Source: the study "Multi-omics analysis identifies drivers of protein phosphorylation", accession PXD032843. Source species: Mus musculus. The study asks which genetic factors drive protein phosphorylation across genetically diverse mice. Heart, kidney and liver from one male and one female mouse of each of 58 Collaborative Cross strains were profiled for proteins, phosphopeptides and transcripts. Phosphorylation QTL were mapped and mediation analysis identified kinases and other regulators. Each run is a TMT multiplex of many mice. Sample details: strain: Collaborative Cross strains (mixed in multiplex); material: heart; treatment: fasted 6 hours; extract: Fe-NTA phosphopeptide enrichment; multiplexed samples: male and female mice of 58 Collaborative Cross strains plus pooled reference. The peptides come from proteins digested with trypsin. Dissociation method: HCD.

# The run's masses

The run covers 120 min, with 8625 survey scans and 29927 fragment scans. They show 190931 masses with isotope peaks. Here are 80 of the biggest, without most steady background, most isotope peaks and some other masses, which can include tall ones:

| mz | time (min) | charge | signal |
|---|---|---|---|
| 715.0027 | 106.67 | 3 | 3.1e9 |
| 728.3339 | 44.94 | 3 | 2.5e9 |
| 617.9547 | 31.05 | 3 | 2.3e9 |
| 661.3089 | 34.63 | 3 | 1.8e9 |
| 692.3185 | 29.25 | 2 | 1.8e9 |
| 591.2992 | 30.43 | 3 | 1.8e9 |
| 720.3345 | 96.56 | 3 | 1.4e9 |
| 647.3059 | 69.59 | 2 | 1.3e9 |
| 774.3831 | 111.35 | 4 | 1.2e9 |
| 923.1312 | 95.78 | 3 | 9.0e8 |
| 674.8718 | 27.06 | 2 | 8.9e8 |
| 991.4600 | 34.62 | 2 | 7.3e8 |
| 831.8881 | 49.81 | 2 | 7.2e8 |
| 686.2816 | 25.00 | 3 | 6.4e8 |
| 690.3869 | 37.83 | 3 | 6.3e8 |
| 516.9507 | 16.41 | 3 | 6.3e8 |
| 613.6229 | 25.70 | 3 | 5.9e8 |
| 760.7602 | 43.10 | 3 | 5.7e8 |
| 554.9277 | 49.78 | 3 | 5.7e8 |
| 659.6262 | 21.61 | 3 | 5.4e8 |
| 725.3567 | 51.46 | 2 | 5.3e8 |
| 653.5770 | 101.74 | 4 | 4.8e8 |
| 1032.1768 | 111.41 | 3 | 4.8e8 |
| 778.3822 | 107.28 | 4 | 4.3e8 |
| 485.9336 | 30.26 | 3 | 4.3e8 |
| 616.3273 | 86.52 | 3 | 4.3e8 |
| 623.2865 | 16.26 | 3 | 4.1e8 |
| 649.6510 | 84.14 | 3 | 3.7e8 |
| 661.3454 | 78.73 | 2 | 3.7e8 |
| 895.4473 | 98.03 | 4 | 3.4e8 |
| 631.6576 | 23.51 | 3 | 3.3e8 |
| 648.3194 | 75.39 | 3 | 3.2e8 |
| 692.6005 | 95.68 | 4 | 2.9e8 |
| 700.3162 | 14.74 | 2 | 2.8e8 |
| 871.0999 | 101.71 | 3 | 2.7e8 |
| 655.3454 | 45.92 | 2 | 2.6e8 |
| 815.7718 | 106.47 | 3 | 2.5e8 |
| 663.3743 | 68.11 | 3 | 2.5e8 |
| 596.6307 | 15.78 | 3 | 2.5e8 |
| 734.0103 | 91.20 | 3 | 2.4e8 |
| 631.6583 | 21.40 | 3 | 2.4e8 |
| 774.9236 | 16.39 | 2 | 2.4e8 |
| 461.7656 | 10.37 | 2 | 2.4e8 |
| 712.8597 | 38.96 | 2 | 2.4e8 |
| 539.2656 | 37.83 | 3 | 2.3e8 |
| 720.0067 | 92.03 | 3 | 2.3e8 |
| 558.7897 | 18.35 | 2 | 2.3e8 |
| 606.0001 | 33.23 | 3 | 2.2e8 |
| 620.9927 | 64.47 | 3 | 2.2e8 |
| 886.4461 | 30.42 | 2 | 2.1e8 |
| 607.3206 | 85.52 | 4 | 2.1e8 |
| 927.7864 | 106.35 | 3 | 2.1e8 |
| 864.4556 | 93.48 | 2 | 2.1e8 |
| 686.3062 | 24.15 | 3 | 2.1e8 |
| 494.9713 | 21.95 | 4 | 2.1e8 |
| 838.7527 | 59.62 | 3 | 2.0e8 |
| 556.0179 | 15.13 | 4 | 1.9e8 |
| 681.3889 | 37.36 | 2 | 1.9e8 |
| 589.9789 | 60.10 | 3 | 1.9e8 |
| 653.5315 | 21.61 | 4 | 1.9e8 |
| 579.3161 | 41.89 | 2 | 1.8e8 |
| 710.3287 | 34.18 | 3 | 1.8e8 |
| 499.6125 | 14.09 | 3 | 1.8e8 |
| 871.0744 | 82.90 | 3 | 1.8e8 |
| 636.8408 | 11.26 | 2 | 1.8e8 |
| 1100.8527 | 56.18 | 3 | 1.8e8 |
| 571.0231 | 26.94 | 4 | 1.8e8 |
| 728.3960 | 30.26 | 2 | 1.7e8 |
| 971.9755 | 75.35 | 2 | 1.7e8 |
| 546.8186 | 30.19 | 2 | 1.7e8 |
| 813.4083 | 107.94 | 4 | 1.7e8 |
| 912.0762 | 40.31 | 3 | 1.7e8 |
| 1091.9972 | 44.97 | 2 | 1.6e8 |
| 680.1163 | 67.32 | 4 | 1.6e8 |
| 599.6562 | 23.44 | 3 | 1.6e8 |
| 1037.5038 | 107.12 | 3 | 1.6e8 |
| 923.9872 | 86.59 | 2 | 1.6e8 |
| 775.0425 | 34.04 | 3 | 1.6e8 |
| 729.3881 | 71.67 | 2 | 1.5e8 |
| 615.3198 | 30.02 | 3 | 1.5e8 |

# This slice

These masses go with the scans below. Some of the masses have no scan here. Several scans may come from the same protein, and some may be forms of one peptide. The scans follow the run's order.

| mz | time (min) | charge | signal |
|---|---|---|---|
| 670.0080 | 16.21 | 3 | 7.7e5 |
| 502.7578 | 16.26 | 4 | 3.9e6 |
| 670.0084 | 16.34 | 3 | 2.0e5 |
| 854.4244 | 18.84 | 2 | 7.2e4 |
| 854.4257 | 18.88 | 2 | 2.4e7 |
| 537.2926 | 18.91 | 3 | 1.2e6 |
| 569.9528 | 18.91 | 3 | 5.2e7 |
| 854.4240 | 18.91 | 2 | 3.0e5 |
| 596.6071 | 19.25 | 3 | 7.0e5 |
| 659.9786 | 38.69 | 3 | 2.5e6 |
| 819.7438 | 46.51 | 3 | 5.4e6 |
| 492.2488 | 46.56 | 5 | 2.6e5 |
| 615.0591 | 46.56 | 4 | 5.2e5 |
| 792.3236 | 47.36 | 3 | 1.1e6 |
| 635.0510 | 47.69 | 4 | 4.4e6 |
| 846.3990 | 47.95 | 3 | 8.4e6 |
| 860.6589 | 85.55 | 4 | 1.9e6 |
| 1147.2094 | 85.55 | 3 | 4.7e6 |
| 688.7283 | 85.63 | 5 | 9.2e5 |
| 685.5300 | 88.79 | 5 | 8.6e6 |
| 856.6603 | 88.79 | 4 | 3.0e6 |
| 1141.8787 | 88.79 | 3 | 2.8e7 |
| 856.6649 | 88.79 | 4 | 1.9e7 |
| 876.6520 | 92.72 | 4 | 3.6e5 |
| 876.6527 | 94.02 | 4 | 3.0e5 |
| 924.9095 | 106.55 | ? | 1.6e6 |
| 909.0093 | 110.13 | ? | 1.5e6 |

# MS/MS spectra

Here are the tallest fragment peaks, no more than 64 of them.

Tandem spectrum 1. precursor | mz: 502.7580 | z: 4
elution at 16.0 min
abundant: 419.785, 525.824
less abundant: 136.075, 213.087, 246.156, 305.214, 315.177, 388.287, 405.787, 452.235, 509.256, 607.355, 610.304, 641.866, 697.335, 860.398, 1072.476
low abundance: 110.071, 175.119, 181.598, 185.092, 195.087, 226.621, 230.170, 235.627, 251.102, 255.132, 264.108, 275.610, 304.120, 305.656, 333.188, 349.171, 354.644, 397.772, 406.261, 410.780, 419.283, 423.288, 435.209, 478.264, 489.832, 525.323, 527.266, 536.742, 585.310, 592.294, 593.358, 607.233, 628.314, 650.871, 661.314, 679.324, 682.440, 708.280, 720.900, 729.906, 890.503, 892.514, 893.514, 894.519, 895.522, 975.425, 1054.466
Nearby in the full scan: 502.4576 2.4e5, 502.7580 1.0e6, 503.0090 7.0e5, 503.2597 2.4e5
Marked peaks: {"110.07": "imm H", "136.08": "imm Y", "175.12": "y1", "185.09": "int. PD-CO", "195.09": "int. GH", "213.09": "int. PD", "226.62": "y4-H3PO4^2", "246.16": "y2", "251.10": "int. YS", "255.13": "y5-H3PO4^2", "275.61": "y4^2", "304.12": "y5^2", "305.21": "tag ion", "305.66": "y6-H3PO4^2", "315.18": "y3-H3PO4", "349.17": "y7-H3PO4^2", "354.64": "y6^2", "406.26": "b1", "410.78": "b2-H2O^2", "419.79": "b2^2", "452.24": "y4-H3PO4", "478.26": "prec-H3PO4^4", "509.26": "y5-H3PO4", "525.82": "b4^2", "536.74": "y10-H3PO4^2", "607.23": "y5", "607.36": "b5^2", "610.30": "y6-H3PO4", "641.87": "b6-H2O^2", "650.87": "b6^2", "697.34": "y7-H3PO4", "708.28": "y6", "720.90": "b8-H2O^2", "729.91": "b8^2", "860.40": "y8-H3PO4", "975.43": "y9-H3PO4", "1072.48": "y10-H3PO4"}
Proposed sequence: [TMTpro]-TK[TMTpro]PDYSTGHS[Phospho]AR
ID confidence: 0.99
Protein: Ryanodine receptor 2 (Ryr2, E9Q401)

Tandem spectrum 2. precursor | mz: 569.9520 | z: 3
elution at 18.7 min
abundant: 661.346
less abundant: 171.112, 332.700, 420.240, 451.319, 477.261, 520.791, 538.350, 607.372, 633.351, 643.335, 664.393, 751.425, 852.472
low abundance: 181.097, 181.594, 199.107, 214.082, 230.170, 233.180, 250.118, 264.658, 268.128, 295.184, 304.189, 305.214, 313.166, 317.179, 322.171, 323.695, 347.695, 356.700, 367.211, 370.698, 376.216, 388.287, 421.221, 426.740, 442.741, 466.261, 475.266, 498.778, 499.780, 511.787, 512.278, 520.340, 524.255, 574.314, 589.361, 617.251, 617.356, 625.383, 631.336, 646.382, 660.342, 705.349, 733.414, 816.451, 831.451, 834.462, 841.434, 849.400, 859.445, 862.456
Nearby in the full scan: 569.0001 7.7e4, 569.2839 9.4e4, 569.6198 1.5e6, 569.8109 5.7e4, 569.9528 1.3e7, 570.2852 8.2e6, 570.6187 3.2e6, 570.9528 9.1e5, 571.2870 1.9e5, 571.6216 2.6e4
Marked peaks: {"171.11": "int. PT-CO", "181.10": "int. PT-H2O", "199.11": "int. PT", "304.19": "y3-H3PO4^2", "305.21": "tag ion", "332.70": "y4-H3PO4^2", "376.22": "y5-H3PO4^2", "420.24": "b1", "426.74": "y6-H3PO4^2", "451.32": "y1", "475.27": "y7-H3PO4^2", "477.26": "b2", "520.34": "y2-H2O", "524.26": "y7^2", "538.35": "y2", "574.31": "b3", "607.37": "y3-H3PO4", "633.35": "a4", "643.34": "b4-H2O", "661.35": "b4", "664.39": "y4-H3PO4", "705.35": "y3", "751.43": "y5-H3PO4", "831.45": "a6", "841.43": "b6-H2O", "849.40": "y5", "852.47": "y6-H3PO4", "859.45": "b6"}
Proposed sequence: [TMTpro]-DGPSPTSGS[Phospho]SK[TMTpro]
ID confidence: 0.98
Protein: Ryanodine receptor 2 (Ryr2, E9Q401)

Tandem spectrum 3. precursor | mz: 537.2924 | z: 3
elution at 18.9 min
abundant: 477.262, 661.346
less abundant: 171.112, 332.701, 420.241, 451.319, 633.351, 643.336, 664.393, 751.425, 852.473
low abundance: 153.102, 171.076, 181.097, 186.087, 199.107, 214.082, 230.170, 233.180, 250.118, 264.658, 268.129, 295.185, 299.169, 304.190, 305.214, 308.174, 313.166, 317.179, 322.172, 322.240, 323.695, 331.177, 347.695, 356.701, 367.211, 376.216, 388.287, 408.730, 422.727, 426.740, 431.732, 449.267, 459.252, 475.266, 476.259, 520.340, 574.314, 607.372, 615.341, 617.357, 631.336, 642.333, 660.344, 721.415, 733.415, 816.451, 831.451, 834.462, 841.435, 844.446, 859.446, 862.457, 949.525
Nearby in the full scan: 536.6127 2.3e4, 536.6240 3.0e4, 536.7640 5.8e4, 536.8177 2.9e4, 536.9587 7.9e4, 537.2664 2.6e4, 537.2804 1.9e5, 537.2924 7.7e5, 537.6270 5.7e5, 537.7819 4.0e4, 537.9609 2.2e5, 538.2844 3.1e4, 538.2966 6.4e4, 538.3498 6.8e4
Compared with scan 2, the neutral mass is about 97.98 Da lighter. Shared peaks include that scan's b1, b2, b3, b4, b6 and y1. Moved by the same mass, divided by the ion's charge: that scan's y3 to 607.37, y5 to 751.43, y7^2 to 475.27.
Marked peaks: {"171.11": "int. PT-CO", "181.10": "int. PT-H2O", "199.11": "int. PT", "214.08": "int. GSS[Dehydrated]", "295.19": "y3-H2O^2", "304.19": "y3^2", "305.21": "tag ion", "323.70": "y4-H2O^2", "332.70": "y4^2", "367.21": "y5-H2O^2", "376.22": "y5^2", "420.24": "b1", "426.74": "y6^2", "449.27": "a2", "451.32": "y1", "459.25": "b2-H2O", "475.27": "y7^2", "477.26": "b2", "520.34": "y2", "574.31": "b3", "607.37": "y3", "633.35": "a4", "643.34": "b4-H2O", "661.35": "b4", "664.39": "y4", "733.42": "y5-H2O", "751.43": "y5", "831.45": "a6", "834.46": "y6-H2O", "841.44": "b6-H2O", "852.47": "y6", "859.45": "b6", "949.53": "y7"}
Proposed sequence: [TMTpro]-DGPSPTSGSS[Dehydrated]K[TMTpro]
ID confidence: 0.55
Could also be: [TMTpro]-DGPSPTSGS[Dehydrated]SK[TMTpro], 0.35
Protein: Ryanodine receptor 2 (Ryr2, E9Q401)

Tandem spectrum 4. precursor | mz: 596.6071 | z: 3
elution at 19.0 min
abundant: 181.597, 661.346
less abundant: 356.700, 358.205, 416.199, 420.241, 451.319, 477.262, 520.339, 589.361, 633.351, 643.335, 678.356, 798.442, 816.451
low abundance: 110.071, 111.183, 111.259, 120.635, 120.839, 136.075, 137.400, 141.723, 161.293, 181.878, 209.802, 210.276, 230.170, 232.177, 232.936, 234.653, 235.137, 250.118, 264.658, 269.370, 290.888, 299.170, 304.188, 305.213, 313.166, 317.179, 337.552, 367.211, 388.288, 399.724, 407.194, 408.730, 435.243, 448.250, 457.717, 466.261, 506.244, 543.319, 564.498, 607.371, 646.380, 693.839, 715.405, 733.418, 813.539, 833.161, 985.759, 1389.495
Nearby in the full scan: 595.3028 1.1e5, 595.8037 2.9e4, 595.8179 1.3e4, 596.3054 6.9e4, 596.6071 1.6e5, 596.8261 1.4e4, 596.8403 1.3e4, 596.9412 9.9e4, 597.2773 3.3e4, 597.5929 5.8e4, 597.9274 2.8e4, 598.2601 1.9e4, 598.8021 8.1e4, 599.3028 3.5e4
Compared with scan 2, this peptide measures about 79.97 Da heavier. Recurring here: scan 2's b1, b2, b4 and y1.
Marked peaks: {"304.19": "y3-H3PO4^2", "305.21": "tag ion", "416.20": "y5-H3PO4^2", "420.24": "b1", "451.32": "y1", "477.26": "b2", "520.34": "y2-H3PO4", "607.37": "y3-H3PO4", "633.35": "a4", "643.34": "b4-H2O", "661.35": "b4"}
Proposed sequence: [TMTpro]-DGPSPTS[Phospho]GSS[Phospho]K[TMTpro]
ID confidence: 0.80
Could also be: [TMTpro]-DGPSPT[Phospho]SGSS[Phospho]K[TMTpro], 0.10
Protein: Ryanodine receptor 2 (Ryr2, E9Q401)

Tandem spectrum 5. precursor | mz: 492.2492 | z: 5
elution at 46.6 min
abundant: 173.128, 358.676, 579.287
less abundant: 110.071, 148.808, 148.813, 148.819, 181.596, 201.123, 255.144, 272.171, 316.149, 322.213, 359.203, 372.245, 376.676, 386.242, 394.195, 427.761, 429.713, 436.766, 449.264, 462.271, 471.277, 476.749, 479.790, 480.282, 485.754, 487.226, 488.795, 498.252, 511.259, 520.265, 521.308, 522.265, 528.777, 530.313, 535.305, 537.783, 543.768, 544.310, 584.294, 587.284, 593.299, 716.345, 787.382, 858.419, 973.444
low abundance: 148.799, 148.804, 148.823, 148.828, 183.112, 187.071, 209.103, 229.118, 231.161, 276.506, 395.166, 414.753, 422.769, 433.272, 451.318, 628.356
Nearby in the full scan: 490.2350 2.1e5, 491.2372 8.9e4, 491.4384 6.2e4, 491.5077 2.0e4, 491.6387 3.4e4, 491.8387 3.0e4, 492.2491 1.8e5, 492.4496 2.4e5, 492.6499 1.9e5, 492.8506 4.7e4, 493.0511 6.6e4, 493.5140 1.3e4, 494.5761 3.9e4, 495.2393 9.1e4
Marked peaks: {"110.07": "imm H", "173.13": "int. SI-CO", "183.11": "int. SI-H2O", "187.07": "int. DA", "201.12": "int. SI", "209.10": "int. AH", "229.12": "int. ID", "231.16": "b1^2", "255.14": "y2-NH3", "272.17": "y2", "316.15": "int. SID", "322.21": "b3-H3PO4^2", "358.68": "y6^2", "359.20": "y3", "386.24": "b4-H3PO4^2", "394.20": "y7^2", "395.17": "int. DAAH", "429.71": "y8^2", "436.77": "b5-H3PO4^2", "476.75": "b5-H2O^2", "480.28": "b6-H3PO4^2", "485.75": "b5^2", "487.23": "y9^2", "520.27": "b6-H2O^2", "522.27": "y4", "543.77": "y10^2", "544.31": "b7-H3PO4^2", "579.29": "y5", "584.29": "b7-H2O^2", "587.28": "y11^2", "593.30": "b7^2", "716.35": "y6", "787.38": "y7", "858.42": "y8", "973.44": "y9"}
Proposed sequence: [TMTpro]-RIS[Phospho]QTSQVSIDAAHGYSPR
ID confidence: 0.98
Protein: Ryanodine receptor 2 (Ryr2, E9Q401)

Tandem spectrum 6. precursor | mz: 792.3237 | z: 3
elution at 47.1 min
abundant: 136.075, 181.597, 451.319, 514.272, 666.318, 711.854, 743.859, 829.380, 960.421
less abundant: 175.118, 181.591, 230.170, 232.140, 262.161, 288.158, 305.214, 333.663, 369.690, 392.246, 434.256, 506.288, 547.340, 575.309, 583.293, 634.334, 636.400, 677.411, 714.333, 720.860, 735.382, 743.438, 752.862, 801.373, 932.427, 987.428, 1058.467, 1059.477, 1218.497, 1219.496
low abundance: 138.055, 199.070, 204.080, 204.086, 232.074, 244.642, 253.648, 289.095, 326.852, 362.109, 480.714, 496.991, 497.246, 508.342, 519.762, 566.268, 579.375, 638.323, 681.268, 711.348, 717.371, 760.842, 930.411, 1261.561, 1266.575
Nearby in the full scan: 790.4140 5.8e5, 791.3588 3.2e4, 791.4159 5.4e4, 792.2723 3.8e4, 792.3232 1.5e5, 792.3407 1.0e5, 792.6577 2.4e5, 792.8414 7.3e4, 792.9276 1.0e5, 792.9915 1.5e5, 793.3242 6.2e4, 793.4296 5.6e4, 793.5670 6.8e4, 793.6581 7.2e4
Marked peaks: {"136.08": "imm Y", "175.12": "y1", "204.08": "int. C[Carbamidomethyl]A-CO", "232.07": "int. C[Carbamidomethyl]A", "232.14": "y2", "289.10": "int. C[Carbamidomethyl]AG", "305.21": "tag ion", "392.25": "b1", "497.25": "y5-NH3", "506.29": "b2", "514.27": "y5", "583.29": "y6-H3PO4", "638.32": "a3", "666.32": "b3", "681.27": "y6", "714.33": "y7-H3PO4", "829.38": "b4", "930.41": "y9-H3PO4", "932.43": "a5", "960.42": "b5", "987.43": "y10-H3PO4", "1058.47": "y11-H3PO4", "1059.48": "y11-H3PO4 isotope", "1218.50": "y12-H3PO4"}
Proposed sequence: [TMTpro]-SNC[Carbamidomethyl]YMVC[Carbamidomethyl]AGESMS[Phospho]PGQGR
ID confidence: 0.99
Protein: Ryanodine receptor 2 (Ryr2, E9Q401)

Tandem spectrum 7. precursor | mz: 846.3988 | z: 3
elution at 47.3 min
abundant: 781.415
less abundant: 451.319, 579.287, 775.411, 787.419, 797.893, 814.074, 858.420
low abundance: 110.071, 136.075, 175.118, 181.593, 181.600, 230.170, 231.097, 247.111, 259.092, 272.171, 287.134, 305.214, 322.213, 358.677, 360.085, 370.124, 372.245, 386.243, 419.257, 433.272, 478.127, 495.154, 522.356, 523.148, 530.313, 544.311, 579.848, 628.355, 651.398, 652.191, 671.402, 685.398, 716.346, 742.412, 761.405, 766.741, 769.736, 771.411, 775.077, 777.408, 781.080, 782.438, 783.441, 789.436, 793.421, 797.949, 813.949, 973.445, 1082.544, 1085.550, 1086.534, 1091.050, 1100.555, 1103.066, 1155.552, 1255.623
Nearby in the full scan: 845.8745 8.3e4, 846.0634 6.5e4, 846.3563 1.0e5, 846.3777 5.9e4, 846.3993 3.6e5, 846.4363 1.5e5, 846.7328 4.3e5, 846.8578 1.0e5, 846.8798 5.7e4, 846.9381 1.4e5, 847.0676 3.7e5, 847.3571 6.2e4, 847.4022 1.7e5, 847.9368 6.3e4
Relative to scan 5, this peptide measures about 79.96 Da heavier. The peaks in common include that scan's y2, y5, y6, y6^2, y8 and y9.
Marked peaks: {"110.07": "imm H", "136.08": "imm Y", "175.12": "y1", "272.17": "y2", "305.21": "tag ion", "322.21": "b3-H3PO4^2", "358.68": "y6^2", "386.24": "b4-H3PO4^2", "544.31": "b7-H3PO4^2", "579.29": "y5", "716.35": "y6", "858.42": "y8", "973.45": "y9", "1086.53": "y10", "1155.55": "y11-H3PO4"}
Proposed sequence: [TMTpro]-RIS[Phospho]QTSQVS[Phospho]IDAAHGYSPR
ID confidence: 0.95
Protein: Ryanodine receptor 2 (Ryr2, E9Q401)

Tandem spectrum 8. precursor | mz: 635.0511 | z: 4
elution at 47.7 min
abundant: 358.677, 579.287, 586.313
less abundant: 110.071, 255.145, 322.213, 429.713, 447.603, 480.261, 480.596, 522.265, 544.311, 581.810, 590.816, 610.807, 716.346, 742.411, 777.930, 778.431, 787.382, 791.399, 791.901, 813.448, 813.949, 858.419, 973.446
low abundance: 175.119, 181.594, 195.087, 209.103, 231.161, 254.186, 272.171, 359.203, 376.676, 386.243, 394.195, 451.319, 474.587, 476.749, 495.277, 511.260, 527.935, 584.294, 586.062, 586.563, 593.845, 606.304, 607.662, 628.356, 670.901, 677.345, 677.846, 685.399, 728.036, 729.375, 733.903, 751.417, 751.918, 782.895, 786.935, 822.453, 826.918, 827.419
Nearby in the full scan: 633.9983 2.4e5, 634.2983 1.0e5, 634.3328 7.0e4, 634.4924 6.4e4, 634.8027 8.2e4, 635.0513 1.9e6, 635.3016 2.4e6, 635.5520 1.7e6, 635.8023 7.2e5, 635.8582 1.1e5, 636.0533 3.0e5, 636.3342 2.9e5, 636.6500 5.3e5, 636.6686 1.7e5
The same neutral mass as scan 7, in a different charge state and at about the same time. Recurring here: that scan's y1, y2, y5, y6, y6^2, y8 and y9.
Marked peaks: {"110.07": "imm H", "175.12": "y1", "195.09": "int. HG", "209.10": "int. AH", "231.16": "b1^2", "255.15": "y2-NH3", "272.17": "y2", "322.21": "b3-H3PO4^2", "358.68": "y6^2", "359.20": "y3", "386.24": "b4-H3PO4^2", "394.20": "y7^2", "429.71": "y8^2", "476.75": "b5-H2O^2", "522.27": "y4", "544.31": "b7-H3PO4^2", "579.29": "y5", "584.29": "b7-H2O^2", "593.85": "b8-H3PO4^2", "677.35": "b9-H3PO4^2", "677.85": "b9-H3PO4^2 isotope", "716.35": "y6", "787.38": "y7", "791.40": "b11-H3PO4^2", "791.90": "b11-H3PO4^2 isotope", "826.92": "b12-H3PO4^2", "827.42": "b12-H3PO4^2 isotope", "858.42": "y8", "973.45": "y9"}
Proposed sequence: [TMTpro]-RIS[Phospho]QTSQVS[Phospho]IDAAHGYSPR
ID confidence: 0.70
Could also be: [TMTpro]-RIS[Phospho]QT[Phospho]SQVSIDAAHGYSPR, 0.20; [TMTpro]-RIS[Phospho]QTS[Phospho]QVSIDAAHGYSPR, 0.05
Protein: Ryanodine receptor 2 (Ryr2, E9Q401)

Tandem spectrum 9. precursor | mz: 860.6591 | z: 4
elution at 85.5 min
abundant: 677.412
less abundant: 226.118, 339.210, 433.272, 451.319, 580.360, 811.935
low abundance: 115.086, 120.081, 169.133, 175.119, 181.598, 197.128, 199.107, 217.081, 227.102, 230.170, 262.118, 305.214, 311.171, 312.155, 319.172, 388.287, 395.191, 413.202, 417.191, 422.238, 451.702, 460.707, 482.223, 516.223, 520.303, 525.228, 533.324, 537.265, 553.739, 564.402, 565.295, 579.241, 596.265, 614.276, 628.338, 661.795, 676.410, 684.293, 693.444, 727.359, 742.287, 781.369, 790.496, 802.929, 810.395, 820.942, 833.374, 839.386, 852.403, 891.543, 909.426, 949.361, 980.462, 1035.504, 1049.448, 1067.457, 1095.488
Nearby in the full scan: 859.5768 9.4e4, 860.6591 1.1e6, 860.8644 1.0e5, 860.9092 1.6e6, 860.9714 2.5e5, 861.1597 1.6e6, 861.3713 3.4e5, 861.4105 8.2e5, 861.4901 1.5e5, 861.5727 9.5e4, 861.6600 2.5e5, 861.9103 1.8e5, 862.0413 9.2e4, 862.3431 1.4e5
Marked peaks: {"120.08": "imm F", "169.13": "int. PV-CO", "197.13": "int. PV", "199.11": "int. PE-CO", "217.08": "int. SE", "226.12": "int. PQ", "227.10": "int. PE", "262.12": "int. NF", "305.21": "tag ion", "312.16": "int. PVD", "339.21": "y3^2", "413.20": "int. PVDT", "422.24": "int. PQPV", "433.27": "b1", "451.32": "y1", "520.30": "b2", "537.27": "int. PQPVD", "580.36": "y2", "614.28": "int. PVDTSN", "677.41": "y3", "790.50": "y4", "891.54": "y5", "949.36": "b5", "1067.46": "b7-H3PO4"}
Proposed sequence: [TMTpro]-QSS[Phospho]M[Oxidation]DSEGNFNPQPVDTSNITIPEK[TMTpro]
ID confidence: 0.70
Could also be: [TMTpro]-QSSM[Oxidation]DS[Phospho]EGNFNPQPVDTSNITIPEK[TMTpro], 0.10
Protein: Ryanodine receptor 2 (Ryr2, E9Q401), if the peptide is right

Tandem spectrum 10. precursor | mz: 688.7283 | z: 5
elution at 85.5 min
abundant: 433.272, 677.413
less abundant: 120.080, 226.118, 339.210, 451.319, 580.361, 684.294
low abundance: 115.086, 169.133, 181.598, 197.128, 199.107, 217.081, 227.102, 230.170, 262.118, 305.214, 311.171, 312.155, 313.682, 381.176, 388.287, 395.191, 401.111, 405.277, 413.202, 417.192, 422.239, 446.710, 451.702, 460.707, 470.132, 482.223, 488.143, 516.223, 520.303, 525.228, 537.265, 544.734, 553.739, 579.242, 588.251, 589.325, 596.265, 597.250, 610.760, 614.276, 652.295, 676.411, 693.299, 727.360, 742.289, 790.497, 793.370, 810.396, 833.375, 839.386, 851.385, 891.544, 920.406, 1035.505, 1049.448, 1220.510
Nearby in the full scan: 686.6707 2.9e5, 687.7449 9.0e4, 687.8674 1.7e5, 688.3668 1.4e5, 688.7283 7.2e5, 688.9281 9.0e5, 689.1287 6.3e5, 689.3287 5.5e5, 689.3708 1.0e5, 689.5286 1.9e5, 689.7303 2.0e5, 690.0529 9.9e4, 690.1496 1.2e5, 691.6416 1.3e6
Marked peaks: {"120.08": "imm F", "169.13": "int. PV-CO", "197.13": "int. PV", "199.11": "int. PE-CO", "217.08": "int. SE", "226.12": "int. PQ", "227.10": "int. PE", "262.12": "int. NF", "305.21": "tag ion", "312.16": "int. PVD", "339.21": "y3^2", "405.28": "a1", "413.20": "int. PVDT", "422.24": "int. PQPV", "433.27": "b1", "451.32": "y1", "520.30": "b2", "537.27": "int. PQPVD", "580.36": "y2", "589.33": "b3-H3PO4", "614.28": "int. PVDTSN", "677.41": "y3", "790.50": "y4", "851.39": "b5-H3PO4", "891.54": "y5"}
Proposed sequence: [TMTpro]-QSS[Phospho]M[Oxidation]DSEGNFNPQPVDTSNITIPEK[TMTpro]
ID confidence: 0.60
Could also be: [TMTpro]-QSSM[Oxidation]DS[Phospho]EGNFNPQPVDTSNITIPEK[TMTpro], 0.20
Protein: Ryanodine receptor 2 (Ryr2, E9Q401)

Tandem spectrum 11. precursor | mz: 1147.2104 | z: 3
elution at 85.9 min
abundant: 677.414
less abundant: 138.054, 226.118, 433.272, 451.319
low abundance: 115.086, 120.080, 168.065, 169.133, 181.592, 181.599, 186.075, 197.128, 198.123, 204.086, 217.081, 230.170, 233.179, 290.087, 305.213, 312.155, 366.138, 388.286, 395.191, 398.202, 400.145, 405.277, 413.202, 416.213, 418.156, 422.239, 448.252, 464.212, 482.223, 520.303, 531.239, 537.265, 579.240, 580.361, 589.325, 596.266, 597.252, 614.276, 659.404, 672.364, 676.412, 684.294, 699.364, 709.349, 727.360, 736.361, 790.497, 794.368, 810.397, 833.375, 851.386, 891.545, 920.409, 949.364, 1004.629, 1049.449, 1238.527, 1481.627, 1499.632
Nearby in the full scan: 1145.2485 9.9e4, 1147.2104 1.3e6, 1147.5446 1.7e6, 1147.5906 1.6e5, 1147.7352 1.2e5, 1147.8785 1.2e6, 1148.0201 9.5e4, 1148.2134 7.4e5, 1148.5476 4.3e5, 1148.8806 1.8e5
Marked peaks: {"120.08": "imm F", "169.13": "int. PV-CO", "197.13": "int. PV", "198.12": "int. PQ-CO", "217.08": "int. SE", "226.12": "int. PQ", "305.21": "tag ion", "312.16": "int. PVD", "405.28": "a1", "413.20": "int. PVDT", "416.21": "int. TSNI", "418.16": "int. DTSN", "422.24": "int. PQPV", "433.27": "b1", "451.32": "y1", "520.30": "b2", "537.27": "int. PQPVD", "580.36": "y2", "589.33": "b3-H3PO4", "614.28": "int. PVDTSN", "659.40": "y3-H2O", "677.41": "y3", "736.36": "b4-H3PO4", "790.50": "y4", "851.39": "b5-H3PO4", "891.55": "y5", "949.36": "b5", "1004.63": "y6", "1238.53": "b9-H3PO4", "1499.63": "b11-H3PO4"}
Proposed sequence: [TMTpro]-QSS[Phospho]M[Oxidation]DSEGNFNPQPVDTSNITIPEK[TMTpro]
ID confidence: 0.95
Protein: Ryanodine receptor 2 (Ryr2, E9Q401)

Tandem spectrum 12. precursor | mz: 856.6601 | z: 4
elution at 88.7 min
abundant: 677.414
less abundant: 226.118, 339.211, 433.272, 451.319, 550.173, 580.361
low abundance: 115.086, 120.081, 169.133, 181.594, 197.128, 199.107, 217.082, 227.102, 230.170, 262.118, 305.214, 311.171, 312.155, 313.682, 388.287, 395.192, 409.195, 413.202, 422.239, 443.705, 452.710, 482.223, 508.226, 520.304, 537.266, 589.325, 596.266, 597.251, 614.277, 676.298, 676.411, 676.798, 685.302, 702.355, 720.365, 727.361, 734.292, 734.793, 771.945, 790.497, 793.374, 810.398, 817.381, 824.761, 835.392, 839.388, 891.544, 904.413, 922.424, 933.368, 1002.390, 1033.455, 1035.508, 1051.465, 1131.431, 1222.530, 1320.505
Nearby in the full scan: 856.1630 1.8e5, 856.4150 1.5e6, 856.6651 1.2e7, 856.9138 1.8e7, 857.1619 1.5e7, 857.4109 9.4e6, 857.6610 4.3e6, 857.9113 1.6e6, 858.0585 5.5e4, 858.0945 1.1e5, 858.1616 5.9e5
Relative to scan 11, this peptide measures about 16.00 Da lighter. The peaks in common include that scan's b1, b2, y1, y2, y3, y4 and y5. Shifted by that mass: that scan's b5 to 933.37.
Marked peaks: {"120.08": "imm F", "169.13": "int. PV-CO", "197.13": "int. PV", "199.11": "int. PE-CO", "217.08": "int. SE", "226.12": "int. PQ", "227.10": "int. PE", "262.12": "int. NF", "305.21": "tag ion", "312.16": "int. PVD", "339.21": "y3^2", "413.20": "int. PVDT", "422.24": "int. PQPV", "433.27": "b1", "451.32": "y1", "520.30": "b2", "537.27": "int. PQPVD", "580.36": "y2", "589.33": "b3-H3PO4", "614.28": "int. PVDTSN", "677.41": "y3", "720.37": "b4-H3PO4", "790.50": "y4", "835.39": "b5-H3PO4", "891.54": "y5", "922.42": "b6-H3PO4", "933.37": "b5", "1002.39": "b6-H2O", "1051.47": "b7-H3PO4", "1131.43": "b7-H2O", "1222.53": "b9-H3PO4", "1320.51": "b9"}
Proposed sequence: [TMTpro]-QSS[Phospho]MDSEGNFNPQPVDTSNITIPEK[TMTpro]
ID confidence: 0.95
Protein: Ryanodine receptor 2 (Ryr2, E9Q401)

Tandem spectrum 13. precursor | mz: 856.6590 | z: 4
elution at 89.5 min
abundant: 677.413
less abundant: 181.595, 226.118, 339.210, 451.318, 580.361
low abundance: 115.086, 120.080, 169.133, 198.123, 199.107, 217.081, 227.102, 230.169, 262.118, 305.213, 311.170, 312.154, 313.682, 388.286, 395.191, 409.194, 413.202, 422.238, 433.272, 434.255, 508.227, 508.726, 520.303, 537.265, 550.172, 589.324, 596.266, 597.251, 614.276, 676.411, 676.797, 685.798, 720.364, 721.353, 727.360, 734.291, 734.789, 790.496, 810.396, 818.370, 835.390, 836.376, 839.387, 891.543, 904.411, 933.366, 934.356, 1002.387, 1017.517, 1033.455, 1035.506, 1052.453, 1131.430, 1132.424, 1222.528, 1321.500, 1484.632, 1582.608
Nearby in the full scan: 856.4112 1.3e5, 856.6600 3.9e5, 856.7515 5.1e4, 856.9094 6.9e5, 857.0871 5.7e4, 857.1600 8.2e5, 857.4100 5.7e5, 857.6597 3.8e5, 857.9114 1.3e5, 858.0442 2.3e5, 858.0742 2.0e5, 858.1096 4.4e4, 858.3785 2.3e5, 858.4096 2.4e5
The same precursor as scan 12. The peaks in common include that scan's b2, b5, y1, y2, y3, y3^2, y4 and y5.
Marked peaks: {"120.08": "imm F", "198.12": "int. PQ-CO", "199.11": "int. PE-CO", "217.08": "int. SE", "226.12": "int. PQ", "227.10": "int. PE", "262.12": "int. NF", "305.21": "tag ion", "312.15": "int. PVD", "339.21": "y3^2", "413.20": "int. PVDT", "422.24": "int. PQPV", "433.27": "b1", "451.32": "y1", "520.30": "b2", "537.27": "int. PQPVD", "580.36": "y2", "589.32": "b3-H3PO4", "614.28": "int. PVDTSN", "677.41": "y3", "720.36": "b4-H3PO4", "790.50": "y4", "835.39": "b5-H3PO4", "891.54": "y5", "933.37": "b5", "1002.39": "b6-H2O", "1131.43": "b7-H2O", "1132.42": "b7-NH3", "1222.53": "b9-H3PO4"}
Proposed sequence: [TMTpro]-QSS[Phospho]MDSEGNFNPQPVDTSNITIPEK[TMTpro]
ID confidence: 0.85
Protein: Ryanodine receptor 2 (Ryr2, E9Q401)

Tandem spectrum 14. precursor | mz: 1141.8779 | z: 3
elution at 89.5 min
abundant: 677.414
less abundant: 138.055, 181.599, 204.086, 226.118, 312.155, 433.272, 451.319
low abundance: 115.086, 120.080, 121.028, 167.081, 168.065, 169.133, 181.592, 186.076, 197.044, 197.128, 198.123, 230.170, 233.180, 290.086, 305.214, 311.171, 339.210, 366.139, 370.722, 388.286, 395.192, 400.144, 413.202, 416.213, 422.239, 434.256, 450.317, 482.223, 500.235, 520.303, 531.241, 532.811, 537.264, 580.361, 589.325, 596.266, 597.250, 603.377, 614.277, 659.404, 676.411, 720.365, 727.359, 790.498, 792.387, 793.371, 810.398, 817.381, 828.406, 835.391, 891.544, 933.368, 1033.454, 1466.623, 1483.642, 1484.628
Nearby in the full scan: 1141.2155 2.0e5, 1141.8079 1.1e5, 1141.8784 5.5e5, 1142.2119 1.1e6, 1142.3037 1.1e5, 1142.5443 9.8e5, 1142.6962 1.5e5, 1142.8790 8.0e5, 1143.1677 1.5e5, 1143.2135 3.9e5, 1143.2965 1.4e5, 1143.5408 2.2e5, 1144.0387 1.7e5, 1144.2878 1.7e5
The same neutral mass as scan 12, at another charge. The peaks in common include scan 12's b2, b5, y1, y2, y3, y3^2, y4 and y5.
Marked peaks: {"120.08": "imm F", "169.13": "int. PV-CO", "197.13": "int. PV", "198.12": "int. PQ-CO", "226.12": "int. PQ", "305.21": "tag ion", "312.16": "int. PVD", "339.21": "y3^2", "413.20": "int. PVDT", "416.21": "int. TSNI", "422.24": "int. PQPV", "433.27": "b1", "451.32": "y1", "500.24": "int. PVDTS", "520.30": "b2", "537.26": "int. PQPVD", "580.36": "y2", "589.33": "b3-H3PO4", "614.28": "int. PVDTSN", "659.40": "y3-H2O", "677.41": "y3", "720.37": "b4-H3PO4", "790.50": "y4", "835.39": "b5-H3PO4", "891.54": "y5", "933.37": "b5", "1483.64": "b11-H3PO4"}
Proposed sequence: [TMTpro]-QSS[Phospho]MDSEGNFNPQPVDTSNITIPEK[TMTpro]
ID confidence: 0.80
Protein: Ryanodine receptor 2 (Ryr2, E9Q401), if the peptide is right

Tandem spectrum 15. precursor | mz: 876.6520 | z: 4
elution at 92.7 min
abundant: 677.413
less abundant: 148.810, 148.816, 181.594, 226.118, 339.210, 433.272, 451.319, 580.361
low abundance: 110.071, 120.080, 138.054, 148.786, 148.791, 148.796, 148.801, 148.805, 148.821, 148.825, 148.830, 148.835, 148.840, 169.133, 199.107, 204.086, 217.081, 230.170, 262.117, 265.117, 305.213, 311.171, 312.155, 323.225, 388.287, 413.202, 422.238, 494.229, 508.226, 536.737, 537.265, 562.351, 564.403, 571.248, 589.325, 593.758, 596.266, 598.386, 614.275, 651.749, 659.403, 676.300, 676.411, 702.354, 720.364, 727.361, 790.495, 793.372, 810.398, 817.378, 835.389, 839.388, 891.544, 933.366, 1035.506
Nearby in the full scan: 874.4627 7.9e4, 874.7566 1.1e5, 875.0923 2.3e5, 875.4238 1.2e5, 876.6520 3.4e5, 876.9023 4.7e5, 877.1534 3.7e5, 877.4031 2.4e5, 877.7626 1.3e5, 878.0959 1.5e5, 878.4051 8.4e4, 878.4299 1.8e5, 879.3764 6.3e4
Marked peaks: {"120.08": "imm F", "217.08": "int. DT", "226.12": "int. PQ", "262.12": "int. NF", "305.21": "tag ion", "312.16": "int. PVD", "339.21": "y3^2", "413.20": "int. PVDT", "422.24": "int. PQPV", "433.27": "b1", "451.32": "y1", "537.27": "int. PQPVD", "562.35": "y2-H2O", "580.36": "y2", "589.33": "b3-H3PO4", "614.28": "int. PVDTSN", "659.40": "y3-H2O", "677.41": "y3", "720.36": "b4-H3PO4", "790.50": "y4", "835.39": "b5-H3PO4", "891.54": "y5", "933.37": "b5"}
Proposed sequence: [TMTpro]-QSS[Phospho]MDS[Phospho]EGNFNPQPVDTSNITIPEK[TMTpro]
ID confidence: 0.45
Could also be: [TMTpro]-QS[Phospho]SMDS[Phospho]EGNFNPQPVDTSNITIPEK[TMTpro], 0.35
Protein: Ryanodine receptor 2 (Ryr2, E9Q401), if the peptide is right

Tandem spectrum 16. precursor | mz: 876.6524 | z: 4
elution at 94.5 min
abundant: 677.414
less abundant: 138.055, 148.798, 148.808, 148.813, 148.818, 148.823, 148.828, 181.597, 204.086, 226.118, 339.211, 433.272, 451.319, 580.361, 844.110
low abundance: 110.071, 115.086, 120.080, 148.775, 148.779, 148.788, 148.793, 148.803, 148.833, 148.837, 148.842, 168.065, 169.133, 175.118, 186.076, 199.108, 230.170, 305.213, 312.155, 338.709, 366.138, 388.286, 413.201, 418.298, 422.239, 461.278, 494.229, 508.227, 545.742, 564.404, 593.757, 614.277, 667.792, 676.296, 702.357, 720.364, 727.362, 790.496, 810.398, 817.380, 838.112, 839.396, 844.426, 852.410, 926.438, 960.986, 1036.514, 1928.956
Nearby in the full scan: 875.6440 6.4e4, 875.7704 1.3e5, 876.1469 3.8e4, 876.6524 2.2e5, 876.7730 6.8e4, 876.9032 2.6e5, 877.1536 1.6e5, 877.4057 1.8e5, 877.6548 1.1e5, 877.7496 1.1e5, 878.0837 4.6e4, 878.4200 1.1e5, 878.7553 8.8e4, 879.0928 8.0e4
Marked peaks: {"120.08": "imm F", "305.21": "tag ion", "312.16": "int. PVD", "339.21": "y3^2", "413.20": "int. PVDT", "422.24": "int. PQPV", "433.27": "b1", "451.32": "y1", "580.36": "y2", "614.28": "int. PVDTSN", "677.41": "y3", "720.36": "b4-H3PO4", "790.50": "y4"}
Proposed sequence: [TMTpro]-QSS[Phospho]MDS[Phospho]EGNFNPQPVDTSNITIPEK[TMTpro]
ID confidence: 0.35
Could also be: [TMTpro]-QS[Phospho]SMDS[Phospho]EGNFNPQPVDTSNITIPEK[TMTpro], 0.25
Protein: Ryanodine receptor 2 (Ryr2, E9Q401), if the peptide is right

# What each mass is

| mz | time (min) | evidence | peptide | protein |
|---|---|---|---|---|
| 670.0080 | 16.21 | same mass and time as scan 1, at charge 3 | [TMTpro]-TK[TMTpro]PDYSTGHS[Phospho]AR | Ryr2 |
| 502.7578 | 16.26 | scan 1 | [TMTpro]-TK[TMTpro]PDYSTGHS[Phospho]AR | Ryr2 |
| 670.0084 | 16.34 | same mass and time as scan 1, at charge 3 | [TMTpro]-TK[TMTpro]PDYSTGHS[Phospho]AR | Ryr2 |
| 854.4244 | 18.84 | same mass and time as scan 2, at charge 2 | [TMTpro]-DGPSPTSGS[Phospho]SK[TMTpro] | Ryr2 |
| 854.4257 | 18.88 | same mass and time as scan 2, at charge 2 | [TMTpro]-DGPSPTSGS[Phospho]SK[TMTpro] | Ryr2 |
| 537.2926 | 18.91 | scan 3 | [TMTpro]-DGPSPTSGSS[Dehydrated]K[TMTpro] (site uncertain) | Ryr2 |
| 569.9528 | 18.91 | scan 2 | [TMTpro]-DGPSPTSGS[Phospho]SK[TMTpro] | Ryr2 |
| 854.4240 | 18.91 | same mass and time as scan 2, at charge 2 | [TMTpro]-DGPSPTSGS[Phospho]SK[TMTpro] | Ryr2 |
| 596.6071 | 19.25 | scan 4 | [TMTpro]-DGPSPTS[Phospho]GSS[Phospho]K[TMTpro] (site uncertain) | Ryr2 |
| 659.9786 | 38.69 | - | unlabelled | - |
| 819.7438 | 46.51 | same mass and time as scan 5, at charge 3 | [TMTpro]-RIS[Phospho]QTSQVSIDAAHGYSPR | Ryr2 |
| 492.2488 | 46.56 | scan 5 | [TMTpro]-RIS[Phospho]QTSQVSIDAAHGYSPR | Ryr2 |
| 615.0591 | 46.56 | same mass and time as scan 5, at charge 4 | [TMTpro]-RIS[Phospho]QTSQVSIDAAHGYSPR | Ryr2 |
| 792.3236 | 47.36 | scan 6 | [TMTpro]-SNC[Carbamidomethyl]YMVC[Carbamidomethyl]AGESMS[Phospho]PGQGR | Ryr2 |
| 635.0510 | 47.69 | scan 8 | [TMTpro]-RIS[Phospho]QTSQVS[Phospho]IDAAHGYSPR (site uncertain) | Ryr2 |
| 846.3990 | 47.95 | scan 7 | [TMTpro]-RIS[Phospho]QTSQVS[Phospho]IDAAHGYSPR | Ryr2 |
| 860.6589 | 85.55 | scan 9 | [TMTpro]-QSS[Phospho]M[Oxidation]DSEGNFNPQPVDTSNITIPEK[TMTpro] (uncertain) | Ryr2, if the peptide is right |
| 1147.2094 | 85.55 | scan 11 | [TMTpro]-QSS[Phospho]M[Oxidation]DSEGNFNPQPVDTSNITIPEK[TMTpro] | Ryr2 |
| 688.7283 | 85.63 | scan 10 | [TMTpro]-QSS[Phospho]M[Oxidation]DSEGNFNPQPVDTSNITIPEK[TMTpro] (site uncertain) | Ryr2 |
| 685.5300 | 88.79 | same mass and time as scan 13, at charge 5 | [TMTpro]-QSS[Phospho]MDSEGNFNPQPVDTSNITIPEK[TMTpro] | Ryr2 |
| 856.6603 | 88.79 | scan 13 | [TMTpro]-QSS[Phospho]MDSEGNFNPQPVDTSNITIPEK[TMTpro] | Ryr2 |
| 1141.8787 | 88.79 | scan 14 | [TMTpro]-QSS[Phospho]MDSEGNFNPQPVDTSNITIPEK[TMTpro] (uncertain) | Ryr2, if the peptide is right |
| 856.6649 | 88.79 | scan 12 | [TMTpro]-QSS[Phospho]MDSEGNFNPQPVDTSNITIPEK[TMTpro] | Ryr2 |
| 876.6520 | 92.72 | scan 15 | [TMTpro]-QSS[Phospho]MDS[Phospho]EGNFNPQPVDTSNITIPEK[TMTpro] (only a guess) | Ryr2, if the peptide is right |
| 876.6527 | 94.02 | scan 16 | [TMTpro]-QSS[Phospho]MDS[Phospho]EGNFNPQPVDTSNITIPEK[TMTpro] (only a guess) | Ryr2, if the peptide is right |
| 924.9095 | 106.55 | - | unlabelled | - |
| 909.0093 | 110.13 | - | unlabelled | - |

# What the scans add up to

- Scans 1, 2, 3, 4, 5, 6, 7, 8, 10, 11, 12 and 13: 5 peptides of Ryanodine receptor 2 (Ryr2, E9Q401). These scans cover residues 1393-1404, 1483-1500, 2359-2369, 2691-2715 and 2805-2823 of its 4966 residues. Scans 9, 14, 15 and 16 may belong here too.